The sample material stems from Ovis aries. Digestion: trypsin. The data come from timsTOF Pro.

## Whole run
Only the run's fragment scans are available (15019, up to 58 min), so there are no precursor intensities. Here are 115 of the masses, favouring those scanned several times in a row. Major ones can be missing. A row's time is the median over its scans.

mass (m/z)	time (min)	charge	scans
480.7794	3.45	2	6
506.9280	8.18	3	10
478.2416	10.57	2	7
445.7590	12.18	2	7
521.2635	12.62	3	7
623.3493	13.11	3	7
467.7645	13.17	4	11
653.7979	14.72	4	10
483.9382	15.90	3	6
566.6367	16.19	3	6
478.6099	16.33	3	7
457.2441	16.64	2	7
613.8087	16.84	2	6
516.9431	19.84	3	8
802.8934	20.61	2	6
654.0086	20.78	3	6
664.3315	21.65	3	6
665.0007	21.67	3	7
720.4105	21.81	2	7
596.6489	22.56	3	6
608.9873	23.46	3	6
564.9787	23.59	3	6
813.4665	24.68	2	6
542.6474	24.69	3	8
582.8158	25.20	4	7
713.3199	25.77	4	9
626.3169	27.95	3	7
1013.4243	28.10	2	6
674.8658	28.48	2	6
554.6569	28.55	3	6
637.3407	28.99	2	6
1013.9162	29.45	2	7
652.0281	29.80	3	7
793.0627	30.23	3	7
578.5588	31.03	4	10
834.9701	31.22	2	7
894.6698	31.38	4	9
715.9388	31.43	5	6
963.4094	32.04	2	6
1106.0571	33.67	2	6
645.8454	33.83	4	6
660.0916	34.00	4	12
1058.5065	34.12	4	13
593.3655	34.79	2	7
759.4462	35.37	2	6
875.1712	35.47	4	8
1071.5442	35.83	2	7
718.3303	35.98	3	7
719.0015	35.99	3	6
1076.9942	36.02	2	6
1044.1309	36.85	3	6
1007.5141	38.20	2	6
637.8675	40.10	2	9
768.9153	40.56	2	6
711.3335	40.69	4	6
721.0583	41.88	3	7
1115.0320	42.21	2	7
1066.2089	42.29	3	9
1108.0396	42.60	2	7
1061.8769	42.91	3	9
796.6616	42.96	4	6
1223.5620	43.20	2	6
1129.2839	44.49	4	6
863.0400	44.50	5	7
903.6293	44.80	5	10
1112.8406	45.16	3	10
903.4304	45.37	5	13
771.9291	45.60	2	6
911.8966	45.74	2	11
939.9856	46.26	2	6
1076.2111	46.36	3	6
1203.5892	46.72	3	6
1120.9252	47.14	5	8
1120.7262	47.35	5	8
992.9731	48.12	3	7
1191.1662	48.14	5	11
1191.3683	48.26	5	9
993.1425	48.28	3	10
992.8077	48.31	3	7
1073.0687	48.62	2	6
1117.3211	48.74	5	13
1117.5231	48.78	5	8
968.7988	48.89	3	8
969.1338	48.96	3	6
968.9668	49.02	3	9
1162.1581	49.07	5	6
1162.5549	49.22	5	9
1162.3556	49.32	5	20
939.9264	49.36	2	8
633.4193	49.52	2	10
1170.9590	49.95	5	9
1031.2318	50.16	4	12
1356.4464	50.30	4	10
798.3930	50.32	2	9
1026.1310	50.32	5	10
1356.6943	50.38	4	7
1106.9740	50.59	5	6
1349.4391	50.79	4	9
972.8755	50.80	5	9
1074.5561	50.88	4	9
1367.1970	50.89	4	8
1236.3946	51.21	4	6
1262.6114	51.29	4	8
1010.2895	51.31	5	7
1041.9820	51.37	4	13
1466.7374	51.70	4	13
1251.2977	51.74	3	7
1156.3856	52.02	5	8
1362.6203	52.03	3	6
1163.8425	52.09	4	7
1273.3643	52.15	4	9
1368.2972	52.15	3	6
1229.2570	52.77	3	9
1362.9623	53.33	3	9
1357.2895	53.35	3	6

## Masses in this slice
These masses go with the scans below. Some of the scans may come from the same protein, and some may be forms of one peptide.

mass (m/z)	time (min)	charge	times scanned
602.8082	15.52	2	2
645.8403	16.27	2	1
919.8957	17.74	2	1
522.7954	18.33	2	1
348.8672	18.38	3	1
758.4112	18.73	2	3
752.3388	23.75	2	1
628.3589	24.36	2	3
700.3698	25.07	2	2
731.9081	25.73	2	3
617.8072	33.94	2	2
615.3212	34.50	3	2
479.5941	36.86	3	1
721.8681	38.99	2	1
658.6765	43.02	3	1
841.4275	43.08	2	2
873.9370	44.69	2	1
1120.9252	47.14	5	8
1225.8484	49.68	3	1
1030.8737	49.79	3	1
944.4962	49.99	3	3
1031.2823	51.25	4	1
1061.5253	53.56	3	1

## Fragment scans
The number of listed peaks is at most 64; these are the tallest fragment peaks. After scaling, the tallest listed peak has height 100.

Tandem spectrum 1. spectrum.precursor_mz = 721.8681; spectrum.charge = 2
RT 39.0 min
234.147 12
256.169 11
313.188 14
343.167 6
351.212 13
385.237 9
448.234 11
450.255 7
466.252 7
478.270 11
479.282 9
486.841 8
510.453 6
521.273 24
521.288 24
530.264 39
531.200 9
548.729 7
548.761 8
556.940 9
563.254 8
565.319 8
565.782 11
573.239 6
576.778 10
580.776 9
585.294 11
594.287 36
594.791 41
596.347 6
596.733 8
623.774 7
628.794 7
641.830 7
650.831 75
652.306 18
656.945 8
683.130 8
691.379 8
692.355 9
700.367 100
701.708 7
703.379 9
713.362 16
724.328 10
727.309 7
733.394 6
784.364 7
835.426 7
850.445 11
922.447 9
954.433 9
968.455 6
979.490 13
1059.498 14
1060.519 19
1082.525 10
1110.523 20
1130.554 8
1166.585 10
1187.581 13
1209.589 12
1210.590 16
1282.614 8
Marked peaks: 234.147 = y_2 +SK, 835.426 = y_7, 922.447 = y_8 +S, 1059.498 = y_9 +H, 530.264 = y_9++, 1130.554 = y_10 +A, 565.782 = y_10++, 1187.581 = y_11 +G, 594.287 = y_11++, 650.831 = y_12++ +L, 256.169 = b_2 +[Carbamyl]-VL, 313.188 = b_3 +G, 521.288 = b_5 +AH, 850.445 = b_8 +SLE, 979.490 = b_9 +E, 1110.523 = b_10 +M, 1209.589 = b_11 +V, 585.294 = y_11-H2O++, 641.830 = y_12-H2O++, 703.379 = b_7-H2O, 713.362 = precursor-NH3++, 594.791 = y_11++ M+1, 1210.590 = b_11 M+1
Best hit: [Carbamyl]-VLGAHSLEEMVSK
How sure: 0.85
From: 6-phosphogluconate dehydrogenase, decarboxylating (PGD, P00349)

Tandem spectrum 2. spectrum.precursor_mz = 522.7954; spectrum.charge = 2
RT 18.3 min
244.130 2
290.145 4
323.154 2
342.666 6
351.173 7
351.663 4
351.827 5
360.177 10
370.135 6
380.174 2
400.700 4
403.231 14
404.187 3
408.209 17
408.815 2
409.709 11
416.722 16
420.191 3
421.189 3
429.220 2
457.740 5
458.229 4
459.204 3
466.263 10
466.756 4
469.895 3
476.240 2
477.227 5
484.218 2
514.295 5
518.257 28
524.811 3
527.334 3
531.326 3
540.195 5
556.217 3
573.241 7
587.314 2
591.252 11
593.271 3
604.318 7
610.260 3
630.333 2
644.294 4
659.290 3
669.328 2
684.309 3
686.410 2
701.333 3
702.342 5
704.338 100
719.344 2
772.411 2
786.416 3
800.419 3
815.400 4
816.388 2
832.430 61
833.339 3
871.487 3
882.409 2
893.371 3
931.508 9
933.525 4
Marked peaks: 403.231 = y_3 +RDL, 518.257 = y_4 +D, 704.338 = y_5 +W, 832.430 = y_6 +K, 416.722 = y_6++, 931.508 = y_7 +V, 527.334 = b_4, 815.400 = y_6-NH3, 408.209 = y_6-NH3++, 457.740 = y_7-NH3++, 573.241 = internal WDRD
Best hit: IVKWDRDL
How sure: 0.99
From: Beta-2-microglobulin (B2M, Q6QAT4)

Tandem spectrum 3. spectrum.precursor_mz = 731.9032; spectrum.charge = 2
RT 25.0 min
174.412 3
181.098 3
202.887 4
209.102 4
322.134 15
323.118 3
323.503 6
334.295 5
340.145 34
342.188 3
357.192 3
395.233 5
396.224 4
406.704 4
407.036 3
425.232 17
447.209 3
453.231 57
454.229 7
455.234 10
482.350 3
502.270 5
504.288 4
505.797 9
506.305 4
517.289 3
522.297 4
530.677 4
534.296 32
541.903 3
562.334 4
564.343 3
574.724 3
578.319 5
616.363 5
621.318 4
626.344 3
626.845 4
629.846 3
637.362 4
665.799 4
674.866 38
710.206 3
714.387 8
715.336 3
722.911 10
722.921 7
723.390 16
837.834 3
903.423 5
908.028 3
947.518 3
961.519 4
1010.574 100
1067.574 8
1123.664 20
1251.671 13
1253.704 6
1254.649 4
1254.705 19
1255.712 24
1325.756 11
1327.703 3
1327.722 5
Marked peaks: 502.270 = y_4, 1010.574 = y_9, 505.797 = y_9++, 1123.664 = y_10 +L, 562.334 = y_10++, 1254.705 = y_11 +M, 1325.756 = y_12 +A, 209.102 = b_2 +HA, 340.145 = b_3 +M, 453.231 = b_4 +L, 621.318 = b_6 +PA, 961.519 = b_9 +NLI, 357.192 = y_3-NH3, 322.134 = b_3-H2O, 425.232 = a_4, 723.390 = precursor-NH3++, 342.188 = internal MLP, 396.224 = internal LPAN, 1255.712 = y_11 M+1
Best hit: HAMLPANLIQAQR
How sure: 0.99
From: 6-phosphogluconate dehydrogenase, decarboxylating (PGD, P00349)

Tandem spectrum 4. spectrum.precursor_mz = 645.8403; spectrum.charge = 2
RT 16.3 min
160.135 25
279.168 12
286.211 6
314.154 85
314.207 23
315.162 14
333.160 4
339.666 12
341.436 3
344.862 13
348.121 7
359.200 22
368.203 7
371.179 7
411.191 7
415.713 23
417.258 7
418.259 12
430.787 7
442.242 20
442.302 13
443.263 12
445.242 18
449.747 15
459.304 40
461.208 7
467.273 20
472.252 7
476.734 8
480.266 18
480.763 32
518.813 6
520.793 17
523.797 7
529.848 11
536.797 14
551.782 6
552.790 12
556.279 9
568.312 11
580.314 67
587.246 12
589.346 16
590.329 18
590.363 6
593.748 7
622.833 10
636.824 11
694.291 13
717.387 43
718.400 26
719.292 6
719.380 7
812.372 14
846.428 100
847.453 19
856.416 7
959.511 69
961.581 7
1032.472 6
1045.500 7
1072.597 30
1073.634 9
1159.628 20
Marked peaks: 459.304 = y_4, 717.387 = y_6 +EE, 359.200 = y_6++, 846.428 = y_7 +E, 959.511 = y_8 +I, 480.266 = y_8++, 1072.597 = y_9 +L, 536.797 = y_9++, 1159.628 = y_10 +S, 580.314 = y_10++, 445.242 = b_4, 314.154 = b_3-H2O, 556.279 = b_5-H2O, 636.824 = precursor-H2O++, 314.207 = internal SLI
Best hit: MSLIEEEGVKR
How sure: 0.99
From: Glycogen phosphorylase, liver form (PYGL, Q5MIB5)

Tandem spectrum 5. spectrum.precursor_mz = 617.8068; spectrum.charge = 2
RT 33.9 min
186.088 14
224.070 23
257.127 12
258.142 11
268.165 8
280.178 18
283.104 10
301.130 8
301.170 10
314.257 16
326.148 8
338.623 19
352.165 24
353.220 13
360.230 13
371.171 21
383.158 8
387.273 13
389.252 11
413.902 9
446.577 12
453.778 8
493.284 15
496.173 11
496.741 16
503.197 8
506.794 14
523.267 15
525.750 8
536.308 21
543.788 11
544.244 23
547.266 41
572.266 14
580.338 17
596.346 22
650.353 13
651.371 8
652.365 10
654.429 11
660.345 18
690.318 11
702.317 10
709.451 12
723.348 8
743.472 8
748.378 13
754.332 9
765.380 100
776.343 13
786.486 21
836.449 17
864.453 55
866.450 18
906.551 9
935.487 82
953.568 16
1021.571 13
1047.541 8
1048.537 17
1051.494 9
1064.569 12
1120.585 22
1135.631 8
Marked peaks: 536.308 = y_4, 650.353 = y_5 +N, 765.380 = y_6 +D, 864.453 = y_7 +V, 935.487 = y_8 +A, 1120.585 = y_10 +GQ, 371.171 = b_4, 258.142 = y_2-H2O, 523.267 = y_9-H2O++, 283.104 = b_3-NH3, 257.127 = internal GQA
Best hit: [Carbamyl]-AGQAVDNFIEK
How sure: 0.80
From: 6-phosphogluconate dehydrogenase, decarboxylating (PGD, P00349), if the peptide is right

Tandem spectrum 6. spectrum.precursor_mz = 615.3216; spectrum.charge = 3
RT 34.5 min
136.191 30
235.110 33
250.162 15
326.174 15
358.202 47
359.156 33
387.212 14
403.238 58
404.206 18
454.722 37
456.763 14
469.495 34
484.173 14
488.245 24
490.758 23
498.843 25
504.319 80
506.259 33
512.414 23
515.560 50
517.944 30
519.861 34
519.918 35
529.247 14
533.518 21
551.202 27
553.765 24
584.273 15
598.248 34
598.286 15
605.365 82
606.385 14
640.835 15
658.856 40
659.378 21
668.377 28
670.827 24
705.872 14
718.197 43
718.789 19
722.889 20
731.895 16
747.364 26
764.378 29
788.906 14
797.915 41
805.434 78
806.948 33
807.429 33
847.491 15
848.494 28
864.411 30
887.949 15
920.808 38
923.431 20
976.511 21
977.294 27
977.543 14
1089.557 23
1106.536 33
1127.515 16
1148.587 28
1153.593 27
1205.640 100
Marked peaks: 504.319 = y_4, 605.365 = y_5 +T, 847.491 = y_7 +EL, 1205.640 = y_10 +TQE, 731.895 = y_12++ +EK, 805.434 = y_13++ +F, 235.110 = b_2 +AY, 670.827 = b_11++, 658.856 = y_11-NH3++, 722.889 = y_12-H2O++, 359.156 = internal TQE, 506.259 = internal FEKT
Best hit: AYFEKTQEELTPLFK
How sure: 0.90
From: Apolipoprotein A-II (JEQ12_001099, A0A6P3E7G9)

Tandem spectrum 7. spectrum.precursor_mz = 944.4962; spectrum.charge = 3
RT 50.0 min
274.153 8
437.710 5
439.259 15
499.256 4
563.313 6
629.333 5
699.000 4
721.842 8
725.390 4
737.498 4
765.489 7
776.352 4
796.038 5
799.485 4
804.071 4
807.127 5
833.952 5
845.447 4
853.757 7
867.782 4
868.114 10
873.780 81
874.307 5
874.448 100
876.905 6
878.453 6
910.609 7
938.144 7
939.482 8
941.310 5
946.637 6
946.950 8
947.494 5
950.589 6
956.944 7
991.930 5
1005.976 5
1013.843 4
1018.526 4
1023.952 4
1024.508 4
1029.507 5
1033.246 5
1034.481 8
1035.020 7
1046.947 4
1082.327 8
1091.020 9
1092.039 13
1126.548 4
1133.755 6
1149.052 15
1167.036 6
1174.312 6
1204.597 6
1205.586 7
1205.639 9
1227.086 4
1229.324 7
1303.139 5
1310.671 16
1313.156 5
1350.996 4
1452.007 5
Marked peaks: 563.313 = y_4, 499.256 = y_7++ +YRD, 1126.548 = y_8 +E, 1005.976 = y_17++, 1034.481 = y_18++ +G, 1091.020 = y_19++ +I, 873.780 = y_23+++, 939.482 = y_16-H2O++
Best hit: LVPLLDIGDIIIDGGNSEYRDTMRR
How sure: 0.90
From: 6-phosphogluconate dehydrogenase, decarboxylating (PGD, P00349)

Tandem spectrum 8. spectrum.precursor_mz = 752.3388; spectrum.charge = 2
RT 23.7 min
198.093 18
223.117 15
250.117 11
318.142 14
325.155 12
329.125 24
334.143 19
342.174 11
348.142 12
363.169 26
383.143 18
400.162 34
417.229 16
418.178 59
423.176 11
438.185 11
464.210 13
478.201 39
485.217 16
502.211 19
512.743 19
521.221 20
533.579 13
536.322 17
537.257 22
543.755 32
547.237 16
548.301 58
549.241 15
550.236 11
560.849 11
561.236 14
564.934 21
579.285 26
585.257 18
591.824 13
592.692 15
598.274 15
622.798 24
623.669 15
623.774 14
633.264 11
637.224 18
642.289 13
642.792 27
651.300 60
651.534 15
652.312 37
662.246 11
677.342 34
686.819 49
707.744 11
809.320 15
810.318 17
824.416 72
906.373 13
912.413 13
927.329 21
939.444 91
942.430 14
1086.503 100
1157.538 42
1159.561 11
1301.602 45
Marked peaks: 548.301 = y_4, 677.342 = y_5 +E, 824.416 = y_6 +F, 939.444 = y_7 +D, 1086.503 = y_8 +F, 543.755 = y_8++, 1157.538 = y_9 +A, 579.285 = y_9++, 622.798 = y_10++ +S, 1301.602 = y_11 +G, 651.300 = y_11++, 686.819 = y_12++ +A, 418.178 = b_5, 417.229 = y_3-NH3, 642.289 = y_11-H2O++, 642.792 = y_11-NH3++, 329.125 = b_4-H2O, 400.162 = b_5-H2O, 547.237 = b_6-H2O, 809.320 = b_8-H2O, 334.143 = internal AFD, 363.169 = internal GSAF
Best hit: MAGSAFDFENMKR
How sure: 0.99
From: GDP dissociation inhibitor 1 (GDI1, A0AC11C6U4)

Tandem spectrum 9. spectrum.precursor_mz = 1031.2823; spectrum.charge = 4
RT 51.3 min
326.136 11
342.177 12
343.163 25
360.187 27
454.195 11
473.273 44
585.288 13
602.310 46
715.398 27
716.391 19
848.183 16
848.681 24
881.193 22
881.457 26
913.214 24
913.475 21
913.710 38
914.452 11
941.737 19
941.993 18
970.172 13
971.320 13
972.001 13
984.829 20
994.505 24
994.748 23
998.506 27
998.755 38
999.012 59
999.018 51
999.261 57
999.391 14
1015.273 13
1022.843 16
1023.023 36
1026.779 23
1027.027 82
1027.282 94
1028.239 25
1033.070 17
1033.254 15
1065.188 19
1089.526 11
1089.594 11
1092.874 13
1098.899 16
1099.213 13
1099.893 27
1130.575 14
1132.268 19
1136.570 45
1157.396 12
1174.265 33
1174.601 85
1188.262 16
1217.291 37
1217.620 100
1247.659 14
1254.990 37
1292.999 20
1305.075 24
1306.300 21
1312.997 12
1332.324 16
Marked peaks: 360.187 = y_3 +NNL, 473.273 = y_4 +L, 602.310 = y_5 +E, 715.398 = y_6 +L, 1217.620 = y_32+++, 1065.188 = b_28+++, 1098.899 = b_29+++ +T, 1136.570 = b_30+++ +L, 1174.265 = b_31+++ +L, 1217.291 = b_32+++ +E, 1254.990 = b_33+++ +L, 1292.999 = b_34+++ +N, 342.177 = y_3-H2O, 343.163 = y_3-NH3, 585.288 = y_5-NH3, 1174.601 = y_20-NH3++, 1026.779 = precursor-H2O++++, 1027.027 = precursor-NH3++++, 1027.282 = precursor-NH3++++ M+1
Best hit: LEKTIDDLEETLASAKEENVEIHQTLDQTLLELNNL
How sure: 0.60
From: Tropomyosin alpha-4 chain (JEQ12_009056, A0A6P3E0T4), if the peptide is right

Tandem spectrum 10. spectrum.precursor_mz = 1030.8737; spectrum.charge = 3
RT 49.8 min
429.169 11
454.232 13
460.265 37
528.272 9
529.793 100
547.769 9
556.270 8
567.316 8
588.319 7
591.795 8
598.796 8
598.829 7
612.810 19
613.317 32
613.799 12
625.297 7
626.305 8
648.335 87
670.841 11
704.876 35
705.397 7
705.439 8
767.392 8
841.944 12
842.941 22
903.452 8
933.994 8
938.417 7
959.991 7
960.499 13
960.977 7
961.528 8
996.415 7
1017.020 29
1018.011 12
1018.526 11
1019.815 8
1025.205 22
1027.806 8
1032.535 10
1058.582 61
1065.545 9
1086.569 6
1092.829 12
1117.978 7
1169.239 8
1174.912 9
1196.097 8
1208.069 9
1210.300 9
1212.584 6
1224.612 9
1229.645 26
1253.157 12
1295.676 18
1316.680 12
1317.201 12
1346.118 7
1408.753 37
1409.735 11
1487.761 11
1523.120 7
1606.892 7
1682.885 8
Marked peaks: 460.265 = y_3 +WVR, 588.319 = y_4 +Q, 961.528 = y_7 +PYL, 1058.582 = y_8 +P, 529.793 = y_8++, 1229.645 = y_10 +GN, 1682.885 = y_14, 841.944 = y_14++, 933.994 = y_16++ +AL, 556.270 = b_10++, 1224.612 = b_11 +I, 612.810 = b_11++, 1295.676 = b_12 +A, 648.335 = b_12++, 1408.753 = b_13 +L, 704.876 = b_13++, 959.991 = b_18++, 1017.020 = b_19++ +N, 1065.545 = b_20++ +P, 670.841 = y_11-NH3++, 1487.761 = b_14-H2O, 1025.205 = precursor-NH3+++, 429.169 = internal EQGN, 454.232 = internal PVEQ, 625.297 = internal PVEQGN, 960.499 = b_18++ M+1
Best hit: SVHPYEVAEVIALPVEQGNPPYLQWVR
How sure: 0.90
From: Uncharacterized protein (CUTA, A0AC11DG96)

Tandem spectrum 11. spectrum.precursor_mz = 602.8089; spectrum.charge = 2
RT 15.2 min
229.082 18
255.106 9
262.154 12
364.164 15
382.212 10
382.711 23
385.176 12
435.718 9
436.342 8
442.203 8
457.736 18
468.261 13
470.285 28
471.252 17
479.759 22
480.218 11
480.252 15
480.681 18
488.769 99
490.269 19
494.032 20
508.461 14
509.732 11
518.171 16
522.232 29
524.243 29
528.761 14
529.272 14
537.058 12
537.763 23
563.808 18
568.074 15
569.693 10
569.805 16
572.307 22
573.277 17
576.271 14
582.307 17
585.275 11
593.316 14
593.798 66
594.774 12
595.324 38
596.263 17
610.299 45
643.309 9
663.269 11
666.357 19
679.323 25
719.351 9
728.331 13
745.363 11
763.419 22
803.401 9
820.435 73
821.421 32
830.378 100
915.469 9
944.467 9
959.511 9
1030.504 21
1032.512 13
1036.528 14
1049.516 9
Marked peaks: 262.154 = y_2 +SR, 595.324 = y_5 +YGL, 666.357 = y_6 +A, 763.419 = y_7 +P, 382.212 = y_7++, 820.435 = y_8 +G, 488.769 = y_9++ +R, 610.299 = b_6, 830.378 = b_8 +YG, 1030.504 = b_10 +LS, 803.401 = y_8-NH3, 959.511 = y_9-NH3, 479.759 = y_9-H2O++, 480.252 = y_9-NH3++, 522.232 = b_5-NH3, 593.798 = precursor-H2O++
Best hit: [Carbamyl]-ANRGPAYGLSR
How sure: 0.85
From: Transgelin 2 (TAGLN2, A0AC11BGJ0)

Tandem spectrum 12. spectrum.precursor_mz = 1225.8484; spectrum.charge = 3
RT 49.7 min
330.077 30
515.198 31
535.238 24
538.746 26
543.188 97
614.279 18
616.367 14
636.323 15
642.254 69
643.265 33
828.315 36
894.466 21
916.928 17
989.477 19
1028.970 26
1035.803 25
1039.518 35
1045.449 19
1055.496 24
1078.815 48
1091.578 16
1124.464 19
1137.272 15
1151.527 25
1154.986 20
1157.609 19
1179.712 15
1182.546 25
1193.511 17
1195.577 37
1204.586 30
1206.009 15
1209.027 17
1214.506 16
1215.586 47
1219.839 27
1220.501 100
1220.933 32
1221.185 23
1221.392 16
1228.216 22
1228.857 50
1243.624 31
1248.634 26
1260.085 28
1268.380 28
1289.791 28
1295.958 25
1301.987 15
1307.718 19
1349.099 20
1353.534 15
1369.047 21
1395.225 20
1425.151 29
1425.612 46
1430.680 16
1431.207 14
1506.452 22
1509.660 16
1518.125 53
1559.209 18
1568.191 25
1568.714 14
Marked peaks: 535.238 = y_4, 330.077 = b_3 +C[Pyro-carbamidomethyl]GE, 543.188 = b_5 +NV, 642.254 = b_6 +V, 828.315 = b_8 +GE, 1151.527 = y_9-H2O, 1369.047 = b_25-H2O++, 1219.839 = precursor-H2O+++
Best hit: C[Pyro-carbamidomethyl]GENVVGEGTGC[Carbamidomethyl]TAMDQVFHVDC[Carbamidomethyl]FTC[Carbamidomethyl]IIC[Carbamidomethyl]NNK
How sure: 0.40
From: LIM domain containing preferred translocation partner in lipoma (LPP, A0AC11CLU6), if the peptide is right

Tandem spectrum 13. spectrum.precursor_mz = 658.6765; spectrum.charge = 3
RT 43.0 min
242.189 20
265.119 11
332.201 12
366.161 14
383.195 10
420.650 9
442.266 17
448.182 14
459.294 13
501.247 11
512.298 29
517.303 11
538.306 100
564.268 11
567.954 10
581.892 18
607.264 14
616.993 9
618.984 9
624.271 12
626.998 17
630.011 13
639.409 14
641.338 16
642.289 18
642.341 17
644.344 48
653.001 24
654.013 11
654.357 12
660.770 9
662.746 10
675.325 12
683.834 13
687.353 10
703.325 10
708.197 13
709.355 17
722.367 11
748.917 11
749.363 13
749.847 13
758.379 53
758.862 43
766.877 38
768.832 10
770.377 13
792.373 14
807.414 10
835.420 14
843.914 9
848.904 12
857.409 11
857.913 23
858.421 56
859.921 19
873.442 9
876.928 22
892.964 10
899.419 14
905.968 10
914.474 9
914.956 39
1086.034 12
Marked peaks: 459.294 = y_4, 538.306 = y_9++, 512.298 = b_4, 641.338 = b_5 +E, 770.377 = b_6 +E, 899.419 = b_7 +E, 758.379 = b_12++, 857.913 = b_14++ +QA, 242.189 = y_2-H2O, 442.266 = y_4-NH3, 687.353 = y_6-H2O, 843.914 = y_14-NH3++, 749.363 = b_12-H2O++, 749.847 = b_12-NH3++, 848.904 = b_14-H2O++, 653.001 = precursor-NH3+++
Best hit: [Carbamyl]-ARQLEEELRTMDQALK
How sure: 0.25
From: Tropomyosin alpha-4 chain (JEQ12_009056, A0A6P3E0T4), if the peptide is right

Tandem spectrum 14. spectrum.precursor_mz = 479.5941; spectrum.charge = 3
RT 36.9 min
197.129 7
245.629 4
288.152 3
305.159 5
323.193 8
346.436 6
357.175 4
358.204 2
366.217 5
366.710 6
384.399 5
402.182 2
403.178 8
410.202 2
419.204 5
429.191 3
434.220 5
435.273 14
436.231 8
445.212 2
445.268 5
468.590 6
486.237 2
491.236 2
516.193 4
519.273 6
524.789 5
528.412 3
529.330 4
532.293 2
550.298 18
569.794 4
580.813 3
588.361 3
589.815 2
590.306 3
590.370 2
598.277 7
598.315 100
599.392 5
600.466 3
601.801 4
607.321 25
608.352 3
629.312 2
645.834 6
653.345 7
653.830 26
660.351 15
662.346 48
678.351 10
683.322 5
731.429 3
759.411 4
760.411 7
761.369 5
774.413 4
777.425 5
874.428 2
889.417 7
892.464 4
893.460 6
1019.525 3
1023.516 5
Marked peaks: 435.273 = y_3 +IFR, 550.298 = y_4 +D, 607.321 = y_5 +G, 678.351 = y_6 +A, 777.425 = y_7 +V, 892.464 = y_8 +D, 524.789 = y_9++ +R, 598.315 = y_10++ +F, 662.346 = y_11++ +Q, 660.351 = b_5, 759.411 = b_6 +V, 305.159 = y_2-NH3, 532.293 = y_4-H2O, 760.411 = y_7-NH3, 874.428 = y_8-H2O, 653.345 = y_11-H2O++, 653.830 = y_11-NH3++, 419.204 = internal FRD
Best hit: LQFRDVAGDIFR
How sure: 0.99
From: Glucose-6-phosphate dehydrogenase (G6PD, A0AC11C586)

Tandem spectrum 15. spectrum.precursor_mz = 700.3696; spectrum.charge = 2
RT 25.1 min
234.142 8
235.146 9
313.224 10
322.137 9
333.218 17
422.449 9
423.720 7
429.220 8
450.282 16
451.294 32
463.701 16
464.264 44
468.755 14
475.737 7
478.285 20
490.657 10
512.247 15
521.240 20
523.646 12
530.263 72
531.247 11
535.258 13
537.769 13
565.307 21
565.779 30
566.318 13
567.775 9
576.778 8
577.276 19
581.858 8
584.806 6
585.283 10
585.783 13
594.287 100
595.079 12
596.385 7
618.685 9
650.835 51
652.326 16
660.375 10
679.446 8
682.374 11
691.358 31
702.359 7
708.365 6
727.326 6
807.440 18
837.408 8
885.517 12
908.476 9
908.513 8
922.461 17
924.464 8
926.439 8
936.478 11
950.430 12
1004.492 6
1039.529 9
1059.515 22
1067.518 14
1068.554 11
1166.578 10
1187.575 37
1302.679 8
Against scan 1, the neutral mass is about 43.00 Da lighter. The peaks in common include that scan's y_2, y_8, y_9, y_9++, y_10++, y_11, y_11++ and y_12++. Moved by the same mass: that scan's b_5 to 478.285, b_8 to 807.440, b_9 to 936.478, b_10 to 1067.518, b_11 to 1166.578.
Marked peaks: 234.142 = y_2 +SK, 333.218 = y_3 +V, 922.461 = y_8, 1059.515 = y_9 +H, 530.263 = y_9++, 565.779 = y_10++ +A, 1187.575 = y_11 +G, 594.287 = y_11++, 650.835 = y_12++ +L, 478.285 = b_5, 565.307 = b_6 +S, 807.440 = b_8 +LE, 936.478 = b_9 +E, 1067.518 = b_10 +M, 1166.578 = b_11 +V, 585.283 = y_11-H2O++, 585.783 = y_11-NH3++, 660.375 = b_7-H2O, 450.282 = a_5, 1039.529 = a_10, 691.358 = precursor-H2O++
Best hit: VLGAHSLEEMVSK
How sure: 0.99
From: 6-phosphogluconate dehydrogenase, decarboxylating (PGD, P00349)

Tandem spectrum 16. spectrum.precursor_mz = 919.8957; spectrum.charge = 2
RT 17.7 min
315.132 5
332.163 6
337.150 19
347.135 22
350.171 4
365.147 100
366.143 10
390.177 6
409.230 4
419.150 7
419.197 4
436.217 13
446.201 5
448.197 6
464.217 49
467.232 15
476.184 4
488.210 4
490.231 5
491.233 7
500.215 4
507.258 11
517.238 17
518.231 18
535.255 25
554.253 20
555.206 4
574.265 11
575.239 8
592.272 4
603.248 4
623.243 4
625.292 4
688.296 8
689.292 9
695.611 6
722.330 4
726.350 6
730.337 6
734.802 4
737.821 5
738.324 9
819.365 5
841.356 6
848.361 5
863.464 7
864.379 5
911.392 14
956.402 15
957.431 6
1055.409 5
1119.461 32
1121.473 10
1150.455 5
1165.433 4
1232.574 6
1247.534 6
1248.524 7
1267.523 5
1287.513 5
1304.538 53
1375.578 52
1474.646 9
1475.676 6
Marked peaks: 467.232 = y_3 +YER, 554.253 = y_4 +S, 625.292 = y_5 +A, 726.350 = y_6 +T, 841.356 = y_7 +D, 956.402 = y_8 +D, 1119.461 = y_9 +Y, 1247.534 = y_10 +Q, 1304.538 = y_11 +G, 1375.578 = y_12 +A, 688.296 = y_12++, 1474.646 = y_13 +V, 737.821 = y_13++, 819.365 = y_14++ +Y, 365.147 = b_3 +NSY, 464.217 = b_4 +V, 535.255 = b_5 +A, 592.272 = b_6 +G, 1287.513 = y_11-NH3, 347.135 = b_3-H2O, 446.201 = b_4-H2O, 517.238 = b_5-H2O, 518.231 = b_5-NH3, 574.265 = b_6-H2O, 575.239 = b_6-NH3, 1267.523 = b_12-H2O, 337.150 = a_3, 507.258 = a_5, 911.392 = precursor-NH3++, 332.163 = internal SYV-H2O, 350.171 = internal SYV, 738.324 = y_13++ M+1
Best hit: NSYVAGQYDDTASYER
How sure: 0.99
From: Glucose-6-phosphate dehydrogenase (G6PD, A0AC11C586)

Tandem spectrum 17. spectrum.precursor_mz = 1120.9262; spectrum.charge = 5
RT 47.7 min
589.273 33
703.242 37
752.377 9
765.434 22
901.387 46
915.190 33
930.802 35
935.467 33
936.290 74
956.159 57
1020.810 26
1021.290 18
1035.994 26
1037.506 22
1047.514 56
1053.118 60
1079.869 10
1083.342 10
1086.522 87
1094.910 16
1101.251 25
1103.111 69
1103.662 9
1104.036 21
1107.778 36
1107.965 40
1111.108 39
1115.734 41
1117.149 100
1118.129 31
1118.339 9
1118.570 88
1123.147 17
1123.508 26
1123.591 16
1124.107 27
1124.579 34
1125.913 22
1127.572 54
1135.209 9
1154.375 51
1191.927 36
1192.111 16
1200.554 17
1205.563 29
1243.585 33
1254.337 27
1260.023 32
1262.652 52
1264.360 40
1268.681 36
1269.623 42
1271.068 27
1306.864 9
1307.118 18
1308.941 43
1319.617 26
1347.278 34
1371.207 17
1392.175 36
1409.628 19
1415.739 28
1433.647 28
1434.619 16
Marked peaks: none made
Best hit: no confident match

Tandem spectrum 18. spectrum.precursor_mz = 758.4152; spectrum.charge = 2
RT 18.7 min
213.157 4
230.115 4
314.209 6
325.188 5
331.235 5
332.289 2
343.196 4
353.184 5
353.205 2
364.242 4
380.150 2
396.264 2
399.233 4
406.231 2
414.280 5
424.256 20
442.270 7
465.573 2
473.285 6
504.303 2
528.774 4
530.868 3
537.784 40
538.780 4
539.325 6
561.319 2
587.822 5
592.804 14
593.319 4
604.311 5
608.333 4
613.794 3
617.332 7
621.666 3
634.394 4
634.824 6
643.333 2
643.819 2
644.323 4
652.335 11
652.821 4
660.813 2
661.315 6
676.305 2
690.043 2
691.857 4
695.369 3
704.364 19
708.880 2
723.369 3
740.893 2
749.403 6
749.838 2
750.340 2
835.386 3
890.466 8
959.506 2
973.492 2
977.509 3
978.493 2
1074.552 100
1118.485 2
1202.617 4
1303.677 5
Marked peaks: none made
Best hit: no confident match

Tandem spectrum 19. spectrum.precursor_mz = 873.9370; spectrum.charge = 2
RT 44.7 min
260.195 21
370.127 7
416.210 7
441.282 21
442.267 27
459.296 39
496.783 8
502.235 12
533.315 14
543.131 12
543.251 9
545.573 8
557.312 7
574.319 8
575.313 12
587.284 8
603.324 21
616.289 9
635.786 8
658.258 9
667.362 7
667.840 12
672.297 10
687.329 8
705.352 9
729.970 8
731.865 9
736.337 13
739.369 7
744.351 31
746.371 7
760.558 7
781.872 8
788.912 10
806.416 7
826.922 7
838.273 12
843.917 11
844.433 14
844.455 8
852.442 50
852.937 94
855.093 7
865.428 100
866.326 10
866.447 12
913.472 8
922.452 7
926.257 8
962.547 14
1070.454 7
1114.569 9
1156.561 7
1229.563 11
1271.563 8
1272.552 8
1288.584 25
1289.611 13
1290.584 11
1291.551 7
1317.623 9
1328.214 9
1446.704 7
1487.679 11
Marked peaks: 260.195 = y_2 +LK, 459.296 = y_4 +QA, 574.319 = y_5 +D, 705.352 = y_6 +M, 806.416 = y_7 +T, 731.865 = y_12++, 543.251 = b_4, 587.284 = b_9++, 1288.584 = b_10 +D, 1487.679 = b_12 +QA, 744.351 = b_12++, 441.282 = y_4-H2O, 442.267 = y_4-NH3, 1271.563 = b_10-NH3, 635.786 = b_10-H2O++, 865.428 = precursor-NH3++
Best hit: [Carbamyl]-QLEEELRTMDQALK
How sure: 0.80
From: Tropomyosin alpha-4 chain (JEQ12_009056, A0A6P3E0T4), if the peptide is right

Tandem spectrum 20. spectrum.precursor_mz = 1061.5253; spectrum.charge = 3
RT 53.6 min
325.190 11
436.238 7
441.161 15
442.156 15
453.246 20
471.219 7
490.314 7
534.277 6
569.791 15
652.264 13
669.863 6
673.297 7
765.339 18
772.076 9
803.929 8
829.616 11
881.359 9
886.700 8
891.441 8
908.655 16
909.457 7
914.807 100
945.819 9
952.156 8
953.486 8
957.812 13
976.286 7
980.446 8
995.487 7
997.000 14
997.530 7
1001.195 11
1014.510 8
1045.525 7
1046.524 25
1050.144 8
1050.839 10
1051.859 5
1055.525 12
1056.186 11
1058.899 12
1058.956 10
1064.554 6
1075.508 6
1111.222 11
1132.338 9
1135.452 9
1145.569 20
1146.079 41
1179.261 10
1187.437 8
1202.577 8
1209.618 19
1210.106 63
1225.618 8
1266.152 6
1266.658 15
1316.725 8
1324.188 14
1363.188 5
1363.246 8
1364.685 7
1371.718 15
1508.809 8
Marked peaks: 1045.525 = y_18++, 1145.569 = y_20++ +SL, 1209.618 = y_21++ +Q, 1266.152 = y_22++ +L, 1371.718 = y_24++ +PN, 957.812 = y_25+++ +E, 441.161 = b_4, 652.264 = b_6 +PN, 765.339 = b_7 +L, 980.446 = b_9 +QS, 1363.188 = y_24-NH3++, 1075.508 = b_10-H2O, 1055.525 = precursor-H2O+++, 1146.079 = y_20++ M+1, 1266.658 = y_22++ M+1
Best hit: [Gln->pyro-Glu]-QAEEPNLQSLVSQYFQTVADYGKDLVEK
How sure: 0.60
From: Apolipoprotein A-II (JEQ12_001099, A0A6P3E7G9), if the peptide is right

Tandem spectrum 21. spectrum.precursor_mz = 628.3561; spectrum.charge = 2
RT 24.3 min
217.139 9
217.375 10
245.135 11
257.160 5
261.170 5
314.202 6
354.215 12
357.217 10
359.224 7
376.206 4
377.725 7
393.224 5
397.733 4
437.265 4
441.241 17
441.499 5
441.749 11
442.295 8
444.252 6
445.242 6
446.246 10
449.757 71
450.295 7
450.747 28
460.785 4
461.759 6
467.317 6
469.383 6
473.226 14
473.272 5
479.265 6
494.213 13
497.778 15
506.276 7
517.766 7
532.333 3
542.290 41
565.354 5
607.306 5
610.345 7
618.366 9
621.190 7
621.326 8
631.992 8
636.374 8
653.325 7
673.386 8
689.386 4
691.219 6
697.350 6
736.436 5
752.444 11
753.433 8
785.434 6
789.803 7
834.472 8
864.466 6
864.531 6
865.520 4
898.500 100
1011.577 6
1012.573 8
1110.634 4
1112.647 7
Marked peaks: 357.217 = y_3 +PLQ, 444.252 = y_4 +S, 673.386 = y_6 +KT, 898.500 = y_8 +PQ, 449.757 = y_8++, 1011.577 = y_9 +I, 245.135 = b_2 +IM, 497.778 = y_9-NH3++, 437.265 = b_4-H2O, 397.733 = b_7-H2O++, 441.241 = b_8-H2O++, 441.749 = b_8-NH3++, 217.139 = a_2, 354.215 = internal PQK, 445.242 = internal QKTS
Best hit: IMIPQKTSPLQ
How sure: 0.90
From: Uncharacterized protein (NIPSNAP2, A0AC11DSR0)

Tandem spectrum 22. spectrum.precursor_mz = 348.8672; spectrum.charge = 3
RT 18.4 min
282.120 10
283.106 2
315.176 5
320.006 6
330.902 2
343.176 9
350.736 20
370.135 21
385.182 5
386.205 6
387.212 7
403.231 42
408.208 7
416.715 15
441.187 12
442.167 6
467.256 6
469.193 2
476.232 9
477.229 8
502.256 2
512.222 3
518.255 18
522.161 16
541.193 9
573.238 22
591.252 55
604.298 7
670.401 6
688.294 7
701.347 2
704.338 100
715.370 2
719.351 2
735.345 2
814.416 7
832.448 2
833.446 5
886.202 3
Same neutral mass as scan 2, at another charge and at about the same time. Recurring here: scan 2's y_3, y_4, y_5 and y_6++.
Marked peaks: 403.231 = y_3 +RDL, 518.255 = y_4 +D, 704.338 = y_5 +W, 416.715 = y_6++ +K, 386.205 = y_3-NH3, 814.416 = y_6-H2O, 408.208 = y_6-NH3++, 573.238 = internal WDRD
Best hit: IVKWDRDL
How sure: 0.99
From: Beta-2-microglobulin (B2M, Q6QAT4)

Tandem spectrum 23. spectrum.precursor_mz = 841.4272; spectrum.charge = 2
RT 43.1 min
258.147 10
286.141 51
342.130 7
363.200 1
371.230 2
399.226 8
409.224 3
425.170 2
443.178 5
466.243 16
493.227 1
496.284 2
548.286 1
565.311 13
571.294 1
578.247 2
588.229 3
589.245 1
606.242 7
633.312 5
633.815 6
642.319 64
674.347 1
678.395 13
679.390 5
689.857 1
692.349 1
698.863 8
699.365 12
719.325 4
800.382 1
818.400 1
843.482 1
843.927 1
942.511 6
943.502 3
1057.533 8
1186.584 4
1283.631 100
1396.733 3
Marked peaks: 409.224 = y_3 +YAR, 466.243 = y_4 +G, 565.311 = y_5 +V, 678.395 = y_6 +I, 942.511 = y_8 +TY, 1057.533 = y_9 +D, 1186.584 = y_10 +E, 1283.631 = y_11 +P, 642.319 = y_11++, 1396.733 = y_12 +L, 698.863 = y_12++, 286.141 = b_3 +DGL, 399.226 = b_4 +L, 496.284 = b_5 +P, 548.286 = y_5-NH3, 633.312 = y_11-H2O++, 633.815 = y_11-NH3++, 689.857 = y_12-H2O++, 258.147 = a_3, 371.230 = a_4, 342.130 = internal PED, 443.178 = internal PEDT, 606.242 = internal PEDTY, 719.325 = internal PEDTYI, 699.365 = y_12++ M+1
Best hit: DGLLPEDTYIVGYAR
How sure: 0.99
From: Glucose-6-phosphate dehydrogenase (G6PD, A0AC11C586)

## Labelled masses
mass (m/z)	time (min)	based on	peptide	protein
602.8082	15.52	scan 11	[Carbamyl]-ANRGPAYGLSR	TAGLN2
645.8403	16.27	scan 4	MSLIEEEGVKR	PYGL
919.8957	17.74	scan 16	NSYVAGQYDDTASYER	G6PD
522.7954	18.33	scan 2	IVKWDRDL	B2M
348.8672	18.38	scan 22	IVKWDRDL	B2M
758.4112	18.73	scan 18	unknown	-
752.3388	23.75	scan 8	MAGSAFDFENMKR	GDI1
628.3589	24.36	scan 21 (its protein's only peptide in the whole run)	IMIPQKTSPLQ	NIPSNAP2 (rests on one peptide)
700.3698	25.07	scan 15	VLGAHSLEEMVSK	PGD
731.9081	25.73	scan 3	HAMLPANLIQAQR	PGD
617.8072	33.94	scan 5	[Carbamyl]-AGQAVDNFIEK (uncertain)	PGD, if the peptide is right
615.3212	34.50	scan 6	AYFEKTQEELTPLFK	Apolipoprotein A-II (A0A6P3E7G9)
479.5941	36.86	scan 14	LQFRDVAGDIFR	G6PD
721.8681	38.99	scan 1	[Carbamyl]-VLGAHSLEEMVSK	PGD
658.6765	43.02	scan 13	[Carbamyl]-ARQLEEELRTMDQALK (only a guess)	Tropomyosin alpha-4 chain (A0A6P3E0T4), if the peptide is right
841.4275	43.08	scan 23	DGLLPEDTYIVGYAR	G6PD
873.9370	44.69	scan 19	[Carbamyl]-QLEEELRTMDQALK (uncertain)	Tropomyosin alpha-4 chain (A0A6P3E0T4), if the peptide is right
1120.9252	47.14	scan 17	unknown	-
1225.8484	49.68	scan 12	C[Pyro-carbamidomethyl]GENVVGEGTGC[Carbamidomethyl]TAMDQVFHVDC[Carbamidomethyl]FTC[Carbamidomethyl]IIC[Carbamidomethyl]NNK (only a guess)	LPP, if the peptide is right
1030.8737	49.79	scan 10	SVHPYEVAEVIALPVEQGNPPYLQWVR	CUTA
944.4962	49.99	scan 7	LVPLLDIGDIIIDGGNSEYRDTMRR	PGD
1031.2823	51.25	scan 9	LEKTIDDLEETLASAKEENVEIHQTLDQTLLELNNL (uncertain)	Tropomyosin alpha-4 chain (A0A6P3E0T4), if the peptide is right
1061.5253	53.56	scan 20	[Gln->pyro-Glu]-QAEEPNLQSLVSQYFQTVADYGKDLVEK (uncertain)	Apolipoprotein A-II (A0A6P3E7G9), if the peptide is right

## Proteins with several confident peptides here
- Scans 1, 3, 7 and 15: 3 peptides of 6-phosphogluconate dehydrogenase, decarboxylating (PGD, P00349). These scans cover residues 52-64, 88-112 and 435-447 of its 483 residues. Scan 5 may belong here too.
- Scans 14, 16 and 23: 3 peptides of Glucose-6-phosphate dehydrogenase (G6PD, A0AC11C586). These scans cover residues 157-171, 204-219 and 470-481 of its 614 residues.